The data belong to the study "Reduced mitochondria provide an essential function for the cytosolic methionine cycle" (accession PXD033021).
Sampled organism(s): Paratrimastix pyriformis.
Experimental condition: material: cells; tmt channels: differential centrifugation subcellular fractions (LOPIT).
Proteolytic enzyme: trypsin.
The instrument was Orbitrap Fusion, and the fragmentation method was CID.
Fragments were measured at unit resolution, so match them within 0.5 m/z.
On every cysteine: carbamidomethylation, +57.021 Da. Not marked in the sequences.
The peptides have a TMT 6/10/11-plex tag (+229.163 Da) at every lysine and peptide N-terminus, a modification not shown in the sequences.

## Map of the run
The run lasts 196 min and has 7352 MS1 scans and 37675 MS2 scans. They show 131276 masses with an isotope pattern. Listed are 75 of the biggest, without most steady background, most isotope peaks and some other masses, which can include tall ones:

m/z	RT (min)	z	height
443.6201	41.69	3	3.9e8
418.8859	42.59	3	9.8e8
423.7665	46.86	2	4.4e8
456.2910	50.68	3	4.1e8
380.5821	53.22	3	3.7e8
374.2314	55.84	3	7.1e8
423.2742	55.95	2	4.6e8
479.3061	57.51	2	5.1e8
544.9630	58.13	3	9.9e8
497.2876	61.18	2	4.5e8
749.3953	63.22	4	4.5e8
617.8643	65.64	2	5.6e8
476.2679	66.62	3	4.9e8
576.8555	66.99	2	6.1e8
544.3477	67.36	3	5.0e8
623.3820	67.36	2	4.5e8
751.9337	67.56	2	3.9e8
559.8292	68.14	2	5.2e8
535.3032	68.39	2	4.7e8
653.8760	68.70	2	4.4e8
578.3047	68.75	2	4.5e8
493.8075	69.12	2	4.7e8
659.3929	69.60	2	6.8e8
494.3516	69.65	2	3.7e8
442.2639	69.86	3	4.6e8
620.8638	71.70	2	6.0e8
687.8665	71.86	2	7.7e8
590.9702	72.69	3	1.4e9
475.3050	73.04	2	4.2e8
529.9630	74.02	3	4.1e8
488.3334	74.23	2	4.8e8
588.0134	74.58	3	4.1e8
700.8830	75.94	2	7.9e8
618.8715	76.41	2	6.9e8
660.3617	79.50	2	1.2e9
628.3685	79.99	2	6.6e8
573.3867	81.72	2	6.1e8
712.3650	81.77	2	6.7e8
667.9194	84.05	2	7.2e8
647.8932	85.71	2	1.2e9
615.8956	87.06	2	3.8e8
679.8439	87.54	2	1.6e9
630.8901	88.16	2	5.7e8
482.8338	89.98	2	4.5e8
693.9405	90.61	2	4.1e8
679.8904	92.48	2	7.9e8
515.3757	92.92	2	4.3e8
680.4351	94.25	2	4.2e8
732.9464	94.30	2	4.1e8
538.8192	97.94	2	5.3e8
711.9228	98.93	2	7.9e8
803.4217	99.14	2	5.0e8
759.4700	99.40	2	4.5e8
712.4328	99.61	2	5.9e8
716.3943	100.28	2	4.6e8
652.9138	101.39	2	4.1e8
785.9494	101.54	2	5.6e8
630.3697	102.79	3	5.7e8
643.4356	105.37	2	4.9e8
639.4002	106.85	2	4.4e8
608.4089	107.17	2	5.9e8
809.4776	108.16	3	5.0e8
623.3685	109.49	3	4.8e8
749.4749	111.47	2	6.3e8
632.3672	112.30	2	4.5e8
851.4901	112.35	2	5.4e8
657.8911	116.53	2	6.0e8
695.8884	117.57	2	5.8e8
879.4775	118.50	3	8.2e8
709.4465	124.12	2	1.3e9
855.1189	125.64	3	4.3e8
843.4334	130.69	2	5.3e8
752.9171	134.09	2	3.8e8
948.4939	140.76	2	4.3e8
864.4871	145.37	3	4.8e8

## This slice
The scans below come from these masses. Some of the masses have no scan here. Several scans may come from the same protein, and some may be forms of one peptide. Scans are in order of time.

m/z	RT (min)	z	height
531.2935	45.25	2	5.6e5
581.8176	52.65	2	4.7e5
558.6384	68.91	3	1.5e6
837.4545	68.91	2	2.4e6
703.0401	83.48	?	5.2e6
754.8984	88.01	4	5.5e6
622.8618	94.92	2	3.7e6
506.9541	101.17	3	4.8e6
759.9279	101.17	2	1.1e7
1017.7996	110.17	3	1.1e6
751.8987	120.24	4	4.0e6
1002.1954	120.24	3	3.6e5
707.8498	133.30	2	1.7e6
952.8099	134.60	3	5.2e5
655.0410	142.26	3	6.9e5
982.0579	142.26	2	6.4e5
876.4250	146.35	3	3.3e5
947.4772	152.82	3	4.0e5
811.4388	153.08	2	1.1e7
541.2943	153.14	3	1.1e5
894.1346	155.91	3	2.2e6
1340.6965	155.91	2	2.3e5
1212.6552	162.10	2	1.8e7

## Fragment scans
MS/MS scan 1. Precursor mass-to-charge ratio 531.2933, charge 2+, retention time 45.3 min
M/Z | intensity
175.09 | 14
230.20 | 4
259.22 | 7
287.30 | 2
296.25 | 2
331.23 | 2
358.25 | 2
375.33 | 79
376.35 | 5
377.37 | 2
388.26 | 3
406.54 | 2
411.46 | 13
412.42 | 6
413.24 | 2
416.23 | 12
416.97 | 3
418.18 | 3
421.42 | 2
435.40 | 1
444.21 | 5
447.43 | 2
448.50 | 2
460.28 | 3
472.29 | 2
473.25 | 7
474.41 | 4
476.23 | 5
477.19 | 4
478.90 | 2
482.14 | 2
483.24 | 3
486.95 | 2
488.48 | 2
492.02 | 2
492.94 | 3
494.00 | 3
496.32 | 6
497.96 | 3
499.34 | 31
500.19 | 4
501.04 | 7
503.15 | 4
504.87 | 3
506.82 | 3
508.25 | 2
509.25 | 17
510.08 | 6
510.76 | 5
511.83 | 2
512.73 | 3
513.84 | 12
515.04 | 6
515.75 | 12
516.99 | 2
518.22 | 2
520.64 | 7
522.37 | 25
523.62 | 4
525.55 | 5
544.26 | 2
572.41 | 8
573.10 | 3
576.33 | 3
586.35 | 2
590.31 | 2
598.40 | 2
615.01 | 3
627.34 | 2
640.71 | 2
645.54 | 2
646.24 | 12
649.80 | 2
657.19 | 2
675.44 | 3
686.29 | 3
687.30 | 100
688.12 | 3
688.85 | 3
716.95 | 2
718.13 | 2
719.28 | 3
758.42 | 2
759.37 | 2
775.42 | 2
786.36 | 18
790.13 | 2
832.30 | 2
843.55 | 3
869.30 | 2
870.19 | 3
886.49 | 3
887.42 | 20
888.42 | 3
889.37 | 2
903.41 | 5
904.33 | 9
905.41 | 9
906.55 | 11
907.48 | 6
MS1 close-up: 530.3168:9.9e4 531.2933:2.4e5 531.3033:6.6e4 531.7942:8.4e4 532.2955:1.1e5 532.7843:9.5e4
What each peak is: 175.09: y1 +R; 375.33: y3 +VT; 646.24: y6 +GVD; 775.42: y7 +E; 416.23: b2 +GE; 687.30: b5 +GVD; 786.36: b6 +V; 887.42: b7 +T; 259.22: a1; 522.37: p-H2O^2; 376.35: y3 M+1; 688.12: b5 M+1; 888.42: b7 M+1
Candidate: GEGVDVTR (0.90)

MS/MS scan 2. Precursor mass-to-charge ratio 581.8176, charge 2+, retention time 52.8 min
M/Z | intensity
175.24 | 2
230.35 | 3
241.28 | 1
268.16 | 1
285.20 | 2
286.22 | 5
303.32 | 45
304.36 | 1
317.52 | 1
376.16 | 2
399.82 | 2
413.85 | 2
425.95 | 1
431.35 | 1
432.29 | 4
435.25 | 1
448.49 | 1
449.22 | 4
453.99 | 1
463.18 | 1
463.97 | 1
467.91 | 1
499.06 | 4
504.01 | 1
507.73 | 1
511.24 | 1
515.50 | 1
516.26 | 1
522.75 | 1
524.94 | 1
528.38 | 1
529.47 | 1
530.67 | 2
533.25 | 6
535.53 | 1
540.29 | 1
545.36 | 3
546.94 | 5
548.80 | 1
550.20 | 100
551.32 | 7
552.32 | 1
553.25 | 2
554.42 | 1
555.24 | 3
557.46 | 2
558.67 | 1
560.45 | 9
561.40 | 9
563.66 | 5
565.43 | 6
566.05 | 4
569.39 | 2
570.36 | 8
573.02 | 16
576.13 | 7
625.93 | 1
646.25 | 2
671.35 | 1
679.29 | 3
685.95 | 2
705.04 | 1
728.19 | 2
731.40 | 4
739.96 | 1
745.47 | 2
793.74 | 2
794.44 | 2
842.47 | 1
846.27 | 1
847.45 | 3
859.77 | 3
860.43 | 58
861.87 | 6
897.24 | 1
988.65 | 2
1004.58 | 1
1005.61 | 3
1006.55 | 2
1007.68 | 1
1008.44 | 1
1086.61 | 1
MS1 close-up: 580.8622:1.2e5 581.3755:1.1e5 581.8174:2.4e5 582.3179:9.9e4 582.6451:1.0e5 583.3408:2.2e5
What each peak is: 303.32: y2 +QR; 731.40: y6; 432.29: b2 +SD; 545.36: b3 +L; 860.43: b6 +TVD; 285.20: y2-H2O; 286.22: y2-NH3; 573.02: p-H2O^2
Candidate: SDLTVDQR (0.95)

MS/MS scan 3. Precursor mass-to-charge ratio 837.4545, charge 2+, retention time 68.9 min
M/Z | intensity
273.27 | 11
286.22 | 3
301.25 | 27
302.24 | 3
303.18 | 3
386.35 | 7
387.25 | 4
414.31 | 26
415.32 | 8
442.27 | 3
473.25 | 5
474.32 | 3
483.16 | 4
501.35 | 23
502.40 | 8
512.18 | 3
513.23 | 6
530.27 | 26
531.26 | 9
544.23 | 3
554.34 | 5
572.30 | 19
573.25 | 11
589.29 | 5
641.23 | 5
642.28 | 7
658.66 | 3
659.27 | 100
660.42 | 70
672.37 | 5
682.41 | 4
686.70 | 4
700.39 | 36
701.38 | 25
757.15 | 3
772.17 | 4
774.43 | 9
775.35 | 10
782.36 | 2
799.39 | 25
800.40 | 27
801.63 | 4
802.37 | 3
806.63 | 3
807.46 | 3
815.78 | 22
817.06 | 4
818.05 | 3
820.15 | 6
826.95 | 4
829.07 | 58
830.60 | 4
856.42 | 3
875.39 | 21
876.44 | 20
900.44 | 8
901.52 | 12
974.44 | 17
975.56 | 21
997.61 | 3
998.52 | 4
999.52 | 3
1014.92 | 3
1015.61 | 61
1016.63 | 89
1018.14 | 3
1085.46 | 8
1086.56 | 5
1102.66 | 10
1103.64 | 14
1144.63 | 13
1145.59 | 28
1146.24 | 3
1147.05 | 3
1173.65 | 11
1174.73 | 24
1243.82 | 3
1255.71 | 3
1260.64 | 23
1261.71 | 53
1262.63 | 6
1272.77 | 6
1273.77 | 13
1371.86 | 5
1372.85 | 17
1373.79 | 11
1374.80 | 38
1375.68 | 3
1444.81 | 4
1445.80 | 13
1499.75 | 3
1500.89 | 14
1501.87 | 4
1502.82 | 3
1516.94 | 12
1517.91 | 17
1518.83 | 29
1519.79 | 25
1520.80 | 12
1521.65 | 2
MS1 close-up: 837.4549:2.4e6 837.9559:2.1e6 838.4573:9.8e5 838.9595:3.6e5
What each peak is: 303.18: y2 +QR; 530.27: y4 +QV; 659.27: y5 +E; 774.43: y6 +D; 875.39: y7 +T; 974.44: y8 +V; 1102.66: y9 +Q; 1173.65: y10 +A; 1260.64: y11 +S; 301.25: b1 +A; 414.31: b2 +L; 501.35: b3 +S; 572.30: b4 +A; 700.39: b5 +Q; 799.39: b6 +V; 900.44: b7 +T; 1015.61: b8 +D; 1144.63: b9 +E; 1272.77: b10 +Q; 1499.75: b12 +VQ; 286.22: y2-NH3; 512.18: y4-H2O; 513.23: y4-NH3; 641.23: y5-H2O; 642.28: y5-NH3; 1085.46: y9-NH3; 554.34: b4-H2O; 682.41: b5-H2O; 782.36: b6-NH3; 997.61: b8-H2O; 998.52: b8-NH3; 273.27: a1; 386.35: a2; 473.25: a3; 672.37: a5; 415.32: b2 M+1; 502.40: b3 M+1; 531.26: y4 M+1; 999.52: b8-NH3 M+1; 1086.56: y9-NH3 M+1
Candidate: ALSAQVTDEQVQR (0.99)

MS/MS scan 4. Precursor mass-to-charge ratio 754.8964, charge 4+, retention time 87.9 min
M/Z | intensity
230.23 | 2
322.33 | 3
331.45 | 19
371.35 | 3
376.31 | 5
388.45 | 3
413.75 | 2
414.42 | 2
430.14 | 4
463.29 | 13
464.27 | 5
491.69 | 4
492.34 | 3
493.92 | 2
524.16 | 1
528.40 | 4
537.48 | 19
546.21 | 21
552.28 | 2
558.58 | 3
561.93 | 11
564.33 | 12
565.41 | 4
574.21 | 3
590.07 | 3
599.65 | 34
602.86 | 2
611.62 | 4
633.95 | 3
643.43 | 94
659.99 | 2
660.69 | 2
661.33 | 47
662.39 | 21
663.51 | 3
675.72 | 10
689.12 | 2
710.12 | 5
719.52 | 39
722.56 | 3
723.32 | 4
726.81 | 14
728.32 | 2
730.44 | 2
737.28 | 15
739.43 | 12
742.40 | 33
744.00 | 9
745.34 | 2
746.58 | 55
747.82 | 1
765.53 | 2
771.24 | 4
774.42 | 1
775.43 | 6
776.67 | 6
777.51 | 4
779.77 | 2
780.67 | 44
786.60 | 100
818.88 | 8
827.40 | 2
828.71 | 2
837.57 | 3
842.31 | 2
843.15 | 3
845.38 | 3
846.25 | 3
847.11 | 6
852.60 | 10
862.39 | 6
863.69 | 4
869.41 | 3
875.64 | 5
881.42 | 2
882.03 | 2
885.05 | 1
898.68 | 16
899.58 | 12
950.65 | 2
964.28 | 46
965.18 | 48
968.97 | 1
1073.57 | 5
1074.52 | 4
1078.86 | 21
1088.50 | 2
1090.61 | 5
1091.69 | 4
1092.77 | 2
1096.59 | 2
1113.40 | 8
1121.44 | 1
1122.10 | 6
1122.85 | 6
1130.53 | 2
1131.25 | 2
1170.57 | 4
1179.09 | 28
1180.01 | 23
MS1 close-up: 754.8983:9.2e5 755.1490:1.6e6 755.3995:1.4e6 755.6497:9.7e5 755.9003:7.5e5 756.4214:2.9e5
What each peak is: 376.31: y1 +K; 463.29: y2 +S; 564.33: y3 +T; 661.33: y4 +P; 775.43: y5 +N; 862.39: y6 +S; 1090.61: y8 +PM; 737.28: b8^2; 561.93: b10^3 +PL; 898.68: b11^2 +I; 599.65: b11^3; 964.28: b12^2 +M; 675.72: b13^3 +P; 1073.57: y8-NH3; 546.21: y3-H2O or y8^2; 643.43: b12^3 or y4-H2O; 464.27: y2 M+1; 565.41: y3 M+1; 662.39: y4 M+1; 1074.52: y8-NH3 M+1; 1091.69: y8 M+1
Candidate: EVCAHCEKPLIMPMSNPTSK (0.99)

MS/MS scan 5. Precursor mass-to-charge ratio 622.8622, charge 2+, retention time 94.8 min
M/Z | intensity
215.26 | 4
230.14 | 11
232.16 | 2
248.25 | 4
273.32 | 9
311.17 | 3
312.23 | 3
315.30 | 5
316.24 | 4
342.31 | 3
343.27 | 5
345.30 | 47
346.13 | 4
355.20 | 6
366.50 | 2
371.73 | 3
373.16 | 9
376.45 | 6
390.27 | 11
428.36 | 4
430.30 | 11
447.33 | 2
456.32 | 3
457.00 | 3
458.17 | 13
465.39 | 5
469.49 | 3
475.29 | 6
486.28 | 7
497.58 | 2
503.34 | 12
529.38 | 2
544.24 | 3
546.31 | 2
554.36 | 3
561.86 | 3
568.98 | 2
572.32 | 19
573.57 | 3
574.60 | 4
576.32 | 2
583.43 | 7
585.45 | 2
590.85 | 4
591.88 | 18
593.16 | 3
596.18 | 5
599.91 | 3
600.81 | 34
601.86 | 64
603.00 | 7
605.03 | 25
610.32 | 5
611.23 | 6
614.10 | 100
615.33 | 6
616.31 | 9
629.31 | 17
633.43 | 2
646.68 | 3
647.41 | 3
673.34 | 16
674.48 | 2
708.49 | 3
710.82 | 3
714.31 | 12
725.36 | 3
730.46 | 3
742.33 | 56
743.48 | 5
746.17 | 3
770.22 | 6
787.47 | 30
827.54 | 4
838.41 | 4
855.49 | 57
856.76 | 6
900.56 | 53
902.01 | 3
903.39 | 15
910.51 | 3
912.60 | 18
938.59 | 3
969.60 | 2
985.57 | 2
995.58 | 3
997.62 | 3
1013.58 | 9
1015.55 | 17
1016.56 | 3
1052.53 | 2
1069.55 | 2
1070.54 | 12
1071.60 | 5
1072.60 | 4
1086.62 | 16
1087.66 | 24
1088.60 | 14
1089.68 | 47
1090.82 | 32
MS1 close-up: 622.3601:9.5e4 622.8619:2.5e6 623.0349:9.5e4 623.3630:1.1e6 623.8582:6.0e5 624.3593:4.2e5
What each peak is: 232.16: y2 +GR; 390.27: y4 +GT; 503.34: y5 +L; 616.31: y6 +L; 673.34: y7 +G; 787.47: y8 +N; 900.56: y9 +I; 345.30: b1 +D; 458.17: b2 +I; 572.32: b3 +N; 629.31: b4 +G; 742.33: b5 +L; 855.49: b6 +L; 912.60: b7 +G; 1013.58: b8 +T; 1070.54: b9 +G; 373.16: y4-NH3; 486.28: y5-NH3; 554.36: b3-H2O; 611.23: b4-H2O; 725.36: b5-NH3; 995.58: b8-H2O; 1052.53: b9-H2O; 430.30: a2; 544.24: a3; 827.54: a6; 614.10: p-H2O^2; 674.48: y7 M+1; 743.48: b5 M+1; 1071.60: b9 M+1
Candidate: DINGLLGTGR (0.99)

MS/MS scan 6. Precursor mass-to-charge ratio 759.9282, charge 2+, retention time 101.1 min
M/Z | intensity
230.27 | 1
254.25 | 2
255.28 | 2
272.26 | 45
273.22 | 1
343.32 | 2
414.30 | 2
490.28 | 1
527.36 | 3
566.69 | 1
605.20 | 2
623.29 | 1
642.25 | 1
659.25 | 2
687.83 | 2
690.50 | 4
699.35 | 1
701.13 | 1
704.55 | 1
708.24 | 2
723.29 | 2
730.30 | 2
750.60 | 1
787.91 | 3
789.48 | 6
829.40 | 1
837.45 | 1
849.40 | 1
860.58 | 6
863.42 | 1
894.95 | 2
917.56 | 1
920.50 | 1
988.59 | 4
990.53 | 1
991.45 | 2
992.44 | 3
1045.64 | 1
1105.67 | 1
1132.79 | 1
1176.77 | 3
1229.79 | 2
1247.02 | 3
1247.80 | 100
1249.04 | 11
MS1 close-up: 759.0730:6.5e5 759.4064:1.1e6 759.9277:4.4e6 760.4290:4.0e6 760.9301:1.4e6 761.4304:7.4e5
What each peak is: 272.26: y2 +PR; 992.44: y10; 1176.77: y12 +AL; 527.36: b3 +LAL; 690.50: b4 +Y; 789.48: b5 +V; 860.58: b6 +A; 988.59: b8 +GA; 1247.80: b11 +GSD
Candidate: LALYVAGAGSDPR (0.99)

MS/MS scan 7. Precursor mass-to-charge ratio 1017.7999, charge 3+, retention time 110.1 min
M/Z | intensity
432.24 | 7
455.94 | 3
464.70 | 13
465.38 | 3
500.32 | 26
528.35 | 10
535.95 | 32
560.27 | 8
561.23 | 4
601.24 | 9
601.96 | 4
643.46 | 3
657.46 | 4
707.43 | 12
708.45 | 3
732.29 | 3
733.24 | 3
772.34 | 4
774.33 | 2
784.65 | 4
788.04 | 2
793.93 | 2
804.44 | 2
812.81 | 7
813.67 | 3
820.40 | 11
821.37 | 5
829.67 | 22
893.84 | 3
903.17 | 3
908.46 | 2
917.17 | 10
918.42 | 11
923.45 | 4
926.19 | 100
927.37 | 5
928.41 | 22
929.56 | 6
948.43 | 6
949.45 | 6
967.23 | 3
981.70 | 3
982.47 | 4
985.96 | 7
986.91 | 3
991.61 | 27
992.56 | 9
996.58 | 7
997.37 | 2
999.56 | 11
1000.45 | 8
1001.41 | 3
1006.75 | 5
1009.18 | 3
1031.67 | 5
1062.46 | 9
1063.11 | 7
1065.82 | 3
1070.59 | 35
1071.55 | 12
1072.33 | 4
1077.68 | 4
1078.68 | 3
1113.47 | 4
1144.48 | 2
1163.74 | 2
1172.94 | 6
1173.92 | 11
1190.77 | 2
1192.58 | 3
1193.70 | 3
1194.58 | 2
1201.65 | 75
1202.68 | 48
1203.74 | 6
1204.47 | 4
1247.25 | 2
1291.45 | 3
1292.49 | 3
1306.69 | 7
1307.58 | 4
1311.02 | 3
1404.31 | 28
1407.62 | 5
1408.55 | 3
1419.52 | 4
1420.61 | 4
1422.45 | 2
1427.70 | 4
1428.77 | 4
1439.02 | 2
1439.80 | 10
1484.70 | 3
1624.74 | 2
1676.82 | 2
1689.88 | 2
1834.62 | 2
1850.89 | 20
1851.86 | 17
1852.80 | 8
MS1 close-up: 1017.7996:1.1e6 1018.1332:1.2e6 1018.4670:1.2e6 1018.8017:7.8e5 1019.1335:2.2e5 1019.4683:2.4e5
What each peak is: 432.24: y3 +WAR; 560.27: y4 +Q; 707.43: y5 +M(ox); 820.40: y6 +L; 948.43: y7 +Q; 1077.68: y8 +E; 1192.58: y9 +D; 1306.69: y10 +N; 1407.62: y11 +T; 1624.74: y13 +GC; 1850.89: y15 +PE; 926.19: y15^2; 991.61: y16^2 +M; 1062.46: y18^2 +AA; 528.35: b3 +QAV; 657.46: b4 +E; 772.34: b5 +D; 928.41: b7 +GV; 464.70: b7^2; 999.56: b8 +A; 1070.59: b9 +A; 535.95: b9^2; 1201.65: b10 +M; 601.24: b10^2; 1427.70: b12 +PE; 1484.70: b13 +G; 917.17: y15-H2O^2; 500.32: a3; 561.23: y4 M+1; 708.45: y5 M+1; 821.37: y6 M+1; 929.56: b7 M+1; 1000.45: b8 M+1; 1071.55: b9 M+1; 1078.68: y8 M+1; 1202.68: b10 M+1; 1307.58: y10 M+1; 1408.55: y11 M+1; 1428.77: b12 M+1; 1851.86: y15 M+1
Candidate: QAVEDGVAAMPEGCTNDEQLM(ox)QWAR (0.99)

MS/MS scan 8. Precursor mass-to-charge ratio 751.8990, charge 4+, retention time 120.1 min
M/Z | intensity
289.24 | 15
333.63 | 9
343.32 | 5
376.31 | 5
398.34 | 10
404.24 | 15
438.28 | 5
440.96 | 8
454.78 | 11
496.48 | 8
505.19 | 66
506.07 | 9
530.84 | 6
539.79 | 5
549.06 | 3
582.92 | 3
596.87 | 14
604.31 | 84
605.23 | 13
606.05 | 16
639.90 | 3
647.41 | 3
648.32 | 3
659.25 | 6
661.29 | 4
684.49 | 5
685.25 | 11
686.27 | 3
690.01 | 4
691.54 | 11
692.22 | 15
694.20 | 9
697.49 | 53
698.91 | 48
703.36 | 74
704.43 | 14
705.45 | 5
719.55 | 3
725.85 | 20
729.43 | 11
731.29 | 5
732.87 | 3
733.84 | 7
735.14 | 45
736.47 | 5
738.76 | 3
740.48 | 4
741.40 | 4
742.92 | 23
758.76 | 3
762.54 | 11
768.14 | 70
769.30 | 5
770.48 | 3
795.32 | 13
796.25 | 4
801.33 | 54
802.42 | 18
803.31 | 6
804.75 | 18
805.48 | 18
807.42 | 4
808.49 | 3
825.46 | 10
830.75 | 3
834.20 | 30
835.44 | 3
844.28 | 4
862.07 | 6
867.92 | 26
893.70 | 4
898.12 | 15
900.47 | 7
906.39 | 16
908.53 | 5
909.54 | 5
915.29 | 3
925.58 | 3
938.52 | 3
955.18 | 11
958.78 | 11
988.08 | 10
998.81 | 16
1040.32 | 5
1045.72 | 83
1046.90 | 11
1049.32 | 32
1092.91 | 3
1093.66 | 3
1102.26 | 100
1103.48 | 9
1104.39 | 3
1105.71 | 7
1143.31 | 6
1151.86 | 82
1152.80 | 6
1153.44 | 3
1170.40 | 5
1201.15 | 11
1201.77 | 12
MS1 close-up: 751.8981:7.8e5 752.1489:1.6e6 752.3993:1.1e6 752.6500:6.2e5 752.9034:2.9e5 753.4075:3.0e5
What each peak is: 289.24: y3 +GGR; 404.24: y4 +D; 505.19: y5 +T; 604.31: y6 +V; 703.36: y7 +V; 802.42: y8 +V; 898.12: y16^2; 955.18: y17^2 +N; 998.81: y18^2 +S; 1049.32: y19^2 +T; 1105.71: y20^2 +I; 438.28: b2 +AH; 333.63: b4^2 +ID; 795.32: b5 +E; 398.34: b5^2; 908.53: b6 +I; 454.78: b6^2; 606.05: b9^2 +TSN; 698.91: b10^2 +W; 825.46: b12^2 +PR; 988.08: b15^2 +PEV; 1045.72: b16^2 +D; 697.49: b16^3; 1102.26: b17^2 +I; 735.14: b17^3; 1151.86: b18^2 +V; 768.14: b18^3; 1201.15: b19^2 +V; 801.33: b19^3; 834.20: b20^3 +V; 867.92: b21^3 +T; 906.39: b22^3 +D; 648.32: b4-H2O; 506.07: y5 M+1; 605.23: y6 M+1; 704.43: y7 M+1; 796.25: b5 M+1; 803.31: y8 M+1
Candidate: AHIDEITSNWPRPEVDIVVVTDGGR (0.99)

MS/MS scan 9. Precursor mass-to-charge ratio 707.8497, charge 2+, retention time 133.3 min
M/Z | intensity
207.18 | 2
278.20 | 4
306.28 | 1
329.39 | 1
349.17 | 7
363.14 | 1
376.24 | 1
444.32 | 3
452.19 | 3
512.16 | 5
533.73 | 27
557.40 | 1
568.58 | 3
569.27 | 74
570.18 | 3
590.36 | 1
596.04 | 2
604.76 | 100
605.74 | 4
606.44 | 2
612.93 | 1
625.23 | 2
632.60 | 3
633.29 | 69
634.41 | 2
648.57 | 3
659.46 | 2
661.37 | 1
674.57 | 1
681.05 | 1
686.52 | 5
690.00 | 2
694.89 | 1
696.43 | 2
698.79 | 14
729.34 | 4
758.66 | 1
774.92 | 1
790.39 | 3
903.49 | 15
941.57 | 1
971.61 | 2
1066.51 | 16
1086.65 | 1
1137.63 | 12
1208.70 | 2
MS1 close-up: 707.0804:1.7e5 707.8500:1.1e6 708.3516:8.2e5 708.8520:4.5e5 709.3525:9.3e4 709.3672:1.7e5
What each peak is: 278.20: y3 +AGM; 349.17: y4 +A; 512.16: y5 +Y; 625.23: y6 +L; 790.39: b5; 903.49: b6 +L; 1066.51: b7 +Y; 1137.63: b8 +A; 698.79: p-H2O^2
Candidate: VTDNMLYAAGM (0.99)

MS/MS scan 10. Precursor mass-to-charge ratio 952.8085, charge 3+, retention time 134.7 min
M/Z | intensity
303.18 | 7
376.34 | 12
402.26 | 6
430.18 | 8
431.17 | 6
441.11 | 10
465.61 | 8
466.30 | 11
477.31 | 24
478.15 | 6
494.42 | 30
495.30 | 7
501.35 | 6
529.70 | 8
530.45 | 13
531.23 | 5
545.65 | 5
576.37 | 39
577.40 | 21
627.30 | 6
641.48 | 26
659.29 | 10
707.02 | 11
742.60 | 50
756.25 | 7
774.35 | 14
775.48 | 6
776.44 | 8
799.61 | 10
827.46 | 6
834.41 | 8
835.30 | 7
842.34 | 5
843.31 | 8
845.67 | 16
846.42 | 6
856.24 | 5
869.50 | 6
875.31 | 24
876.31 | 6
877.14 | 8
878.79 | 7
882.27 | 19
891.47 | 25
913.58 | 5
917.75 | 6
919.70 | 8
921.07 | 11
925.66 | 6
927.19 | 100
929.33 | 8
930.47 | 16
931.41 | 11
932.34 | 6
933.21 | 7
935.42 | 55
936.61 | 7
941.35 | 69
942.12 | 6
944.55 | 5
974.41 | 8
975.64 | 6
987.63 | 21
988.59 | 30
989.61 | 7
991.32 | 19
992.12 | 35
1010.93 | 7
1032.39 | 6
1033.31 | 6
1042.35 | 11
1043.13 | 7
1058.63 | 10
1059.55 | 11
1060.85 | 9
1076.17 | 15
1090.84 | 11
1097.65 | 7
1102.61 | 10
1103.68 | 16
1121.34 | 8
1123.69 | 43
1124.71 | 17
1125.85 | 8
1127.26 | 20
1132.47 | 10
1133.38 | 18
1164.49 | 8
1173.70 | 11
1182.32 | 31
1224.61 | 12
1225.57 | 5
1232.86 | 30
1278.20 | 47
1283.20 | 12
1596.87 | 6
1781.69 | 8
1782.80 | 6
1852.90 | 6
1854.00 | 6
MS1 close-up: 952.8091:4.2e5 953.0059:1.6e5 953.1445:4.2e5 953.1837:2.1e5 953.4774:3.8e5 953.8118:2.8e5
Compared with scan 3, the neutral mass is about 1182.51 Da heavier. The peaks in common include that scan's y2, y4, y6, y7, y8, y9 and y10. Shifted by that mass: scan 3's b2 to 1596.87 (b13 here).
What each peak is: 303.18: y2 +QR; 530.45: y4 +QV; 774.35: y6 +DE; 875.31: y7 +T; 974.41: y8 +V; 1102.61: y9 +Q; 1173.70: y10 +A; 430.18: b2 +VT; 1224.61: b9; 707.02: b11^2 +GM; 742.60: b12^2 +A; 1596.87: b13 +L; 842.34: b14^2 +S; 991.32: b17^2 +AQV; 1042.35: b18^2 +T; 891.47: a6; 659.29: y5 or b4; 775.48: y6 M+1; 876.31: y7 M+1; 1225.57: b9 M+1
Candidate: VTDNM(ox)LYAAGMALSAQVTDEQVQR (0.90)

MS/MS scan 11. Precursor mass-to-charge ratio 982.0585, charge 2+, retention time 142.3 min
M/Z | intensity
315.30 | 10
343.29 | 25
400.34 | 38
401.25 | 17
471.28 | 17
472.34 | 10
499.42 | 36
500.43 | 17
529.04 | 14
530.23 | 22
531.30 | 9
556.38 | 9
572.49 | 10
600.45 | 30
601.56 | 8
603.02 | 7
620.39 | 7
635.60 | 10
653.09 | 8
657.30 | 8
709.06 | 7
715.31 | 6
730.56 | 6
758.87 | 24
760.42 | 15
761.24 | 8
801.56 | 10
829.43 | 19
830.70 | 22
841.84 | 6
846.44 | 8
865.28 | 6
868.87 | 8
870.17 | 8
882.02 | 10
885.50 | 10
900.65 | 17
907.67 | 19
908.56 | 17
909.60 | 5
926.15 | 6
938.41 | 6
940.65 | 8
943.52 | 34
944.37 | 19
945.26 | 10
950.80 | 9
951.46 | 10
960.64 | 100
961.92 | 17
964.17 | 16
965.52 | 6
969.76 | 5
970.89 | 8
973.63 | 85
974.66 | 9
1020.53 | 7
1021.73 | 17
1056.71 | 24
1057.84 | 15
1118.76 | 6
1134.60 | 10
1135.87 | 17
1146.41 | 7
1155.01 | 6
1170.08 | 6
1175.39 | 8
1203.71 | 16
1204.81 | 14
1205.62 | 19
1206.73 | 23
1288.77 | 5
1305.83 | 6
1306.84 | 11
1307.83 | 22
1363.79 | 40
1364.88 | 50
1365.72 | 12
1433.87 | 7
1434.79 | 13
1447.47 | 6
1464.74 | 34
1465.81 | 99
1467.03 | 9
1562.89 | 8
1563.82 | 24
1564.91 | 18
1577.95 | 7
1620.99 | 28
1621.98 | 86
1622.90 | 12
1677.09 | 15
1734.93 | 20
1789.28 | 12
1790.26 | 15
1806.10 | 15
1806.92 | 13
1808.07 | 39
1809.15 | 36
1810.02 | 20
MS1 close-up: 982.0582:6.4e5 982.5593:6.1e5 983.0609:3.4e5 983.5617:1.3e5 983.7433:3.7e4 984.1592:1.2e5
What each peak is: 530.23: y4; 760.42: y6 +TE; 907.67: y7 +F; 1020.53: y8 +L; 1134.60: y9 +N; 1205.62: y10 +A; 1306.84: y11 +T; 1363.79: y12 +G; 1464.74: y13 +T; 1563.82: y14 +V; 1620.99: y15 +G; 343.29: b1 +I; 400.34: b2 +G; 499.42: b3 +V; 600.45: b4 +T; 657.30: b5 +G; 829.43: b7 +TA; 943.52: b8 +N; 1056.71: b9 +L; 1203.71: b10 +F; 1433.87: b12 +TE; 1562.89: b13 +E; 1288.77: y11-H2O; 315.30: a1; 471.28: a3; 572.49: a4; 730.56: a6; 801.56: a7; 531.30: y4 M+1; 601.56: b4 M+1; 761.24: y6 M+1; 944.37: b8 M+1; 1057.84: b9 M+1; 1204.81: b10 M+1; 1564.91: y14 M+1
Candidate: IGVTGTANLFTEEILR (0.99)

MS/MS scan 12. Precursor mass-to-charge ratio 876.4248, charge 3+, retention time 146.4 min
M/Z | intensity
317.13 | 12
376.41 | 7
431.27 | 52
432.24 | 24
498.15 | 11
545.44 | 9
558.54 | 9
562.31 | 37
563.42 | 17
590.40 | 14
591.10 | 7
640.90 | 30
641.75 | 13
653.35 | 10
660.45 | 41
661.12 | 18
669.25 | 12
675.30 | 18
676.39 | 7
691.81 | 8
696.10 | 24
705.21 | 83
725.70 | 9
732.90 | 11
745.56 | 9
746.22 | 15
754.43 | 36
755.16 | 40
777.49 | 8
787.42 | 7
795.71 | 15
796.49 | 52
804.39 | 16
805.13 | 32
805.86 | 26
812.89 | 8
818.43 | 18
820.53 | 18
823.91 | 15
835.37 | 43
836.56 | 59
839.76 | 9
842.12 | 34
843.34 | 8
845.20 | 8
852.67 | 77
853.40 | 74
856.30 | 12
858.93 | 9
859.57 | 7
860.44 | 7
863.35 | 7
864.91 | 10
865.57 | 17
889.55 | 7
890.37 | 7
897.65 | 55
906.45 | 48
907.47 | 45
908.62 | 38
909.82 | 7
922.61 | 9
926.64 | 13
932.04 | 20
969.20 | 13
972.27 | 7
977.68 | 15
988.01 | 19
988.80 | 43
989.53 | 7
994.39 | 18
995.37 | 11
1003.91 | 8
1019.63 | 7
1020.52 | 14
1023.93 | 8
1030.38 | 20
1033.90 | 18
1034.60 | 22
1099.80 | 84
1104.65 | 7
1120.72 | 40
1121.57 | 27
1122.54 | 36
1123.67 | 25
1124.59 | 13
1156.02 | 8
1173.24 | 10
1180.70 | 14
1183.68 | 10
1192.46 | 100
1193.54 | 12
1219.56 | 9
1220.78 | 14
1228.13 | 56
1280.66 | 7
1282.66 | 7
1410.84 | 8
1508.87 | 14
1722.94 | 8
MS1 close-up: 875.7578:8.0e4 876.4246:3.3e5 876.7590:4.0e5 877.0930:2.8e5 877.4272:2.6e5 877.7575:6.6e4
What each peak is: 317.13: y3 +AAR; 431.27: y4 +N; 562.31: y5 +M; 675.30: y6 +L; 835.37: y7 +C; 906.45: y8 +A; 1019.63: y9 +L; 1120.72: y10 +T; 1219.56: y11 +V; 988.80: y19^2; 994.39: b6; 1122.54: b7 +Q; 590.40: b8^2 +G; 1280.66: b9 +T; 705.21: b11^2 +GA; 754.43: b12^2 +V; 805.13: b13^2 +T; 1156.02: b19^2; 818.43: y7-NH3; 889.55: y8-NH3; 922.61: y18-H2O^2; 863.35: b5-H2O; 1104.65: b7-H2O; 745.56: b12-H2O^2; 852.67: b14-H2O^2; 563.42: y5 M+1; 676.39: y6 M+1; 995.37: b6 M+1; 1121.57: y10 M+1; 1123.67: b7 M+1
Candidate: CFNDDIQGTGAVTLACLMNAAR (0.99)

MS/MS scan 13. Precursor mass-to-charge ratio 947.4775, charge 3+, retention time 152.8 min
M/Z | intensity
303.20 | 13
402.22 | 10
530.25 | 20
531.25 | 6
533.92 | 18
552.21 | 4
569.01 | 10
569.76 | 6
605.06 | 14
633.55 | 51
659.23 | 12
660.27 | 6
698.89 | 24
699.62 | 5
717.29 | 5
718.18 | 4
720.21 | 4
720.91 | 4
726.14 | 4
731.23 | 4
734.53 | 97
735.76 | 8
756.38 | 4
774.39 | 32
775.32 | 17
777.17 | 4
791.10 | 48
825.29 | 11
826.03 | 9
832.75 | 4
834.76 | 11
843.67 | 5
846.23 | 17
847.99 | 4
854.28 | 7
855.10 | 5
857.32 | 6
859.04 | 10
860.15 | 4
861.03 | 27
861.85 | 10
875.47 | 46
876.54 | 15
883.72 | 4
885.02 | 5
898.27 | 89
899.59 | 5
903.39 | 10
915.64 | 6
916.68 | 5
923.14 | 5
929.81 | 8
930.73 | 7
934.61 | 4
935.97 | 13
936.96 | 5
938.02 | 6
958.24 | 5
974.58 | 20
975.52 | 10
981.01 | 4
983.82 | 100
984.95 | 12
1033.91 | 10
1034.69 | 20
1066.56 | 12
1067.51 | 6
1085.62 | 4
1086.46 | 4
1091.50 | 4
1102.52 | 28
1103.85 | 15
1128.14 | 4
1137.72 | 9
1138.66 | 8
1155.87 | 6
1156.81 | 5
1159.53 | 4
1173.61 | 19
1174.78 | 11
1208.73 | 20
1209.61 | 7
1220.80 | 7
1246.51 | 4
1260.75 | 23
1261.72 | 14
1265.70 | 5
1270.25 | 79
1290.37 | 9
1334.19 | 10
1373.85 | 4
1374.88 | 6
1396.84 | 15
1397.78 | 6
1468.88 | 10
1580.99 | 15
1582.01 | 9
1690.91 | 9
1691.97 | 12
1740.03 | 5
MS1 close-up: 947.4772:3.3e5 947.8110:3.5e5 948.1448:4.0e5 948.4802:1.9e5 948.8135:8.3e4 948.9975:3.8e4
Relative to scan 10, the neutral mass is about 15.99 Da lighter. The peaks in common include that scan's y2, y4, y6, y7, y8, y9 and y10. Shifted by that mass, divided by the ion's charge: that scan's b9 to 1208.73, b12^2 to 734.53, b13 to 1580.99, b14^2 to 834.76, b17^2 to 983.82.
What each peak is: 303.20: y2 +QR; 402.22: y3 +V; 530.25: y4 +Q; 774.39: y6 +DE; 875.47: y7 +T; 974.58: y8 +V; 1102.52: y9 +Q; 1173.61: y10 +A; 1260.75: y11 +S; 1373.85: y12 +L; 903.39: b6; 1066.56: b7 +Y; 533.92: b7^2; 1137.72: b8 +A; 1208.73: b9 +A; 605.06: b9^2; 1265.70: b10 +G; 633.55: b10^2; 1396.84: b11 +M; 734.53: b12^2 +A; 1580.99: b13 +L; 791.10: b13^2; 834.76: b14^2 +S; 983.82: b17^2 +AQV; 1033.91: b18^2 +T; 756.38: y6-H2O; 1085.62: y9-NH3; 861.03: b15-H2O^2; 659.23: y5 or b4; 531.25: y4 M+1; 775.32: y6 M+1; 876.54: y7 M+1; 975.52: y8 M+1; 1067.51: b7 M+1; 1138.66: b8 M+1; 1174.78: y10 M+1; 1209.61: b9 M+1; 1261.72: y11 M+1; 1397.78: b11 M+1; 1582.01: b13 M+1
Candidate: VTDNMLYAAGMALSAQVTDEQVQR (0.99)

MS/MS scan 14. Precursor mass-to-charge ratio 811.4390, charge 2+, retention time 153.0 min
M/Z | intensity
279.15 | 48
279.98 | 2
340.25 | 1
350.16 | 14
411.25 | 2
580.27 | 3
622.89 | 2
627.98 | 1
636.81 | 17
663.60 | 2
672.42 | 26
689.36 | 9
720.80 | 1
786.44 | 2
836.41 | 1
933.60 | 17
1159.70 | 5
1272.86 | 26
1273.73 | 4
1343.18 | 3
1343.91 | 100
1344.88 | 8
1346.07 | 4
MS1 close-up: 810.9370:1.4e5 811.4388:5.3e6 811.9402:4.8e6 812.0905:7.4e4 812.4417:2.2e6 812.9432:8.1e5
What each peak is: 279.15: y2 +PY; 350.16: y3 +A; 689.36: y6 +PEI; 836.41: y7 +F; 672.42: b4; 786.44: b5 +N; 933.60: b6 +F; 1159.70: b8 +PE; 1272.86: b9 +I; 1343.91: b10 +A; 1273.73: b9 M+1; 1344.88: b10 M+1
Candidate: LVTENFPEIAPY (0.99)

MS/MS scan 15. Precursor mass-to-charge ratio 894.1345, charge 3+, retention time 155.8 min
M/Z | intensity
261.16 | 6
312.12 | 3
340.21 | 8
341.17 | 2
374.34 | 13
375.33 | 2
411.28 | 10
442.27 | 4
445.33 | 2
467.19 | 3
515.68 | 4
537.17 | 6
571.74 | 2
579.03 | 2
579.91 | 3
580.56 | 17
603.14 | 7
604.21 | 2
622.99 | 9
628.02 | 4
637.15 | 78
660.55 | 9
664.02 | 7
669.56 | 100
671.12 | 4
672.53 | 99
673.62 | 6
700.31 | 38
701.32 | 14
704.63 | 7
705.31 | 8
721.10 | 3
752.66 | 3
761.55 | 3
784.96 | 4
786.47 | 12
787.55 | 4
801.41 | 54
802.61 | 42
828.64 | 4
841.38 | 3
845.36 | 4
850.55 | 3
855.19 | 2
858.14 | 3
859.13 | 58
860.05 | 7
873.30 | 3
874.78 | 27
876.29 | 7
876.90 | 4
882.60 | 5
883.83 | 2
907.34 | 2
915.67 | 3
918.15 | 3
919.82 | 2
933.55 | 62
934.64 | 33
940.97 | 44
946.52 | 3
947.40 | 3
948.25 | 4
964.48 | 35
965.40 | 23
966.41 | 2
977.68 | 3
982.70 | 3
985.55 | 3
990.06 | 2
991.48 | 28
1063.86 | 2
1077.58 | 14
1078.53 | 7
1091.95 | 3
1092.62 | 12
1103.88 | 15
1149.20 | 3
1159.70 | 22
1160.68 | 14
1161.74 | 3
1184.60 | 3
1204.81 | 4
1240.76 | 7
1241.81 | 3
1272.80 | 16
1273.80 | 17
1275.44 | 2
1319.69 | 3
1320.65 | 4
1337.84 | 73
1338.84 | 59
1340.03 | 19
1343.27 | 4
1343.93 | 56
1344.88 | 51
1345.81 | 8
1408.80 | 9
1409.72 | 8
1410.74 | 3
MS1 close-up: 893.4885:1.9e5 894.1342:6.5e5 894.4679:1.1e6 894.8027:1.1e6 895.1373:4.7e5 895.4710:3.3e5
Compared with scan 14, this peptide measures about 1058.52 Da heavier. Recurring here: that scan's b5, b6, b8, b9 and b10. Shifted by that mass: scan 14's y2 to 1337.84 (y11 here), y3 to 1408.80 (y12 here).
What each peak is: 700.31: y6; 801.41: y7 +T; 964.48: y8 +Y; 1077.58: y9 +I; 1240.76: y10 +Y; 1337.84: y11 +P; 669.56: y11^2; 1408.80: y12 +A; 705.31: y12^2; 761.55: y13^2 +I; 874.78: y15^2 +PE; 786.47: b5; 933.55: b6 +F; 1159.70: b8 +PE; 580.56: b8^2; 1272.80: b9 +I; 637.15: b9^2; 1343.93: b10 +A; 721.10: b11^2 +P; 859.13: b13^2 +YI; 940.97: b14^2 +Y; 991.48: b15^2 +T; 946.52: y8-H2O; 1319.69: y11-H2O; 660.55: y11-H2O^2; 915.67: b6-H2O; 672.53: b4 or b10^2; 701.32: y6 M+1; 787.55: b5 M+1; 934.64: b6 M+1; 965.40: y8 M+1; 1078.53: y9 M+1; 1160.68: b8 M+1; 1241.81: y10 M+1; 1338.84: y11 M+1; 1344.88: b10 M+1; 1409.72: y12 M+1
Candidate: LVTENFPEIAPYIYTPHVGQY (0.99)

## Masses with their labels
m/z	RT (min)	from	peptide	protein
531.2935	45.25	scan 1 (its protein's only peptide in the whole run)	GEGVDVTR	Methylated-DNA--protein-cysteine methyltransferase (A0ABQ8UTA9) (rests on one peptide)
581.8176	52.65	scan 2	SDLTVDQR	Malic enzyme (A0ABQ8UD51)
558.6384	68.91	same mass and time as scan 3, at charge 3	ALSAQVTDEQVQR	Malic enzyme (A0ABQ8UD51)
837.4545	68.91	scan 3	ALSAQVTDEQVQR	Malic enzyme (A0ABQ8UD51)
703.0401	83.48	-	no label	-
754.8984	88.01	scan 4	EVCAHCEKPLIMPMSNPTSK	Malic enzyme (A0ABQ8UD51)
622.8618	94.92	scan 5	DINGLLGTGR	Malic enzyme (A0ABQ8UD51)
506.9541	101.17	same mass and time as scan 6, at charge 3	LALYVAGAGSDPR	Malic enzyme (A0ABQ8UD51)
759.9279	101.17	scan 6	LALYVAGAGSDPR	Malic enzyme (A0ABQ8UD51)
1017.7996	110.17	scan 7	QAVEDGVAAMPEGCTNDEQLM(ox)QWAR	Malic enzyme (A0ABQ8UD51)
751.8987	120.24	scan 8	AHIDEITSNWPRPEVDIVVVTDGGR	Malic enzyme (A0ABQ8UD51)
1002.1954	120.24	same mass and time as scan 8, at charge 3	AHIDEITSNWPRPEVDIVVVTDGGR	Malic enzyme (A0ABQ8UD51)
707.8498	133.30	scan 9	VTDNMLYAAGM	Malic enzyme (A0ABQ8UD51)
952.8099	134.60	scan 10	VTDNM(ox)LYAAGMALSAQVTDEQVQR	Malic enzyme (A0ABQ8UD51)
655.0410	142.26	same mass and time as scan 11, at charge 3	IGVTGTANLFTEEILR	Malic enzyme (A0ABQ8UD51)
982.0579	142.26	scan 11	IGVTGTANLFTEEILR	Malic enzyme (A0ABQ8UD51)
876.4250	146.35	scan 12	CFNDDIQGTGAVTLACLMNAAR	Malic enzyme (A0ABQ8UD51)
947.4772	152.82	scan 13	VTDNMLYAAGMALSAQVTDEQVQR	Malic enzyme (A0ABQ8UD51)
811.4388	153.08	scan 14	LVTENFPEIAPY	Malic enzyme (A0ABQ8UD51)
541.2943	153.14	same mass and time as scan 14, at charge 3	LVTENFPEIAPY	Malic enzyme (A0ABQ8UD51)
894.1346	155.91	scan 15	LVTENFPEIAPYIYTPHVGQY	Malic enzyme (A0ABQ8UD51)
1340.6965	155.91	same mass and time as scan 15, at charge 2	LVTENFPEIAPYIYTPHVGQY	Malic enzyme (A0ABQ8UD51)
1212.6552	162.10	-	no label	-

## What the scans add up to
- Scans 2, 3, 4, 5, 6, 7, 8, 9, 10, 11, 12, 13, 14 and 15: 13 peptides of Malic enzyme (PAPYR_8487, A0ABQ8UD51). These scans cover residues 21-41, 63-87, 106-118, 196-217, 268-285, 311-346, 406-429 and 453-477 of its 487 residues.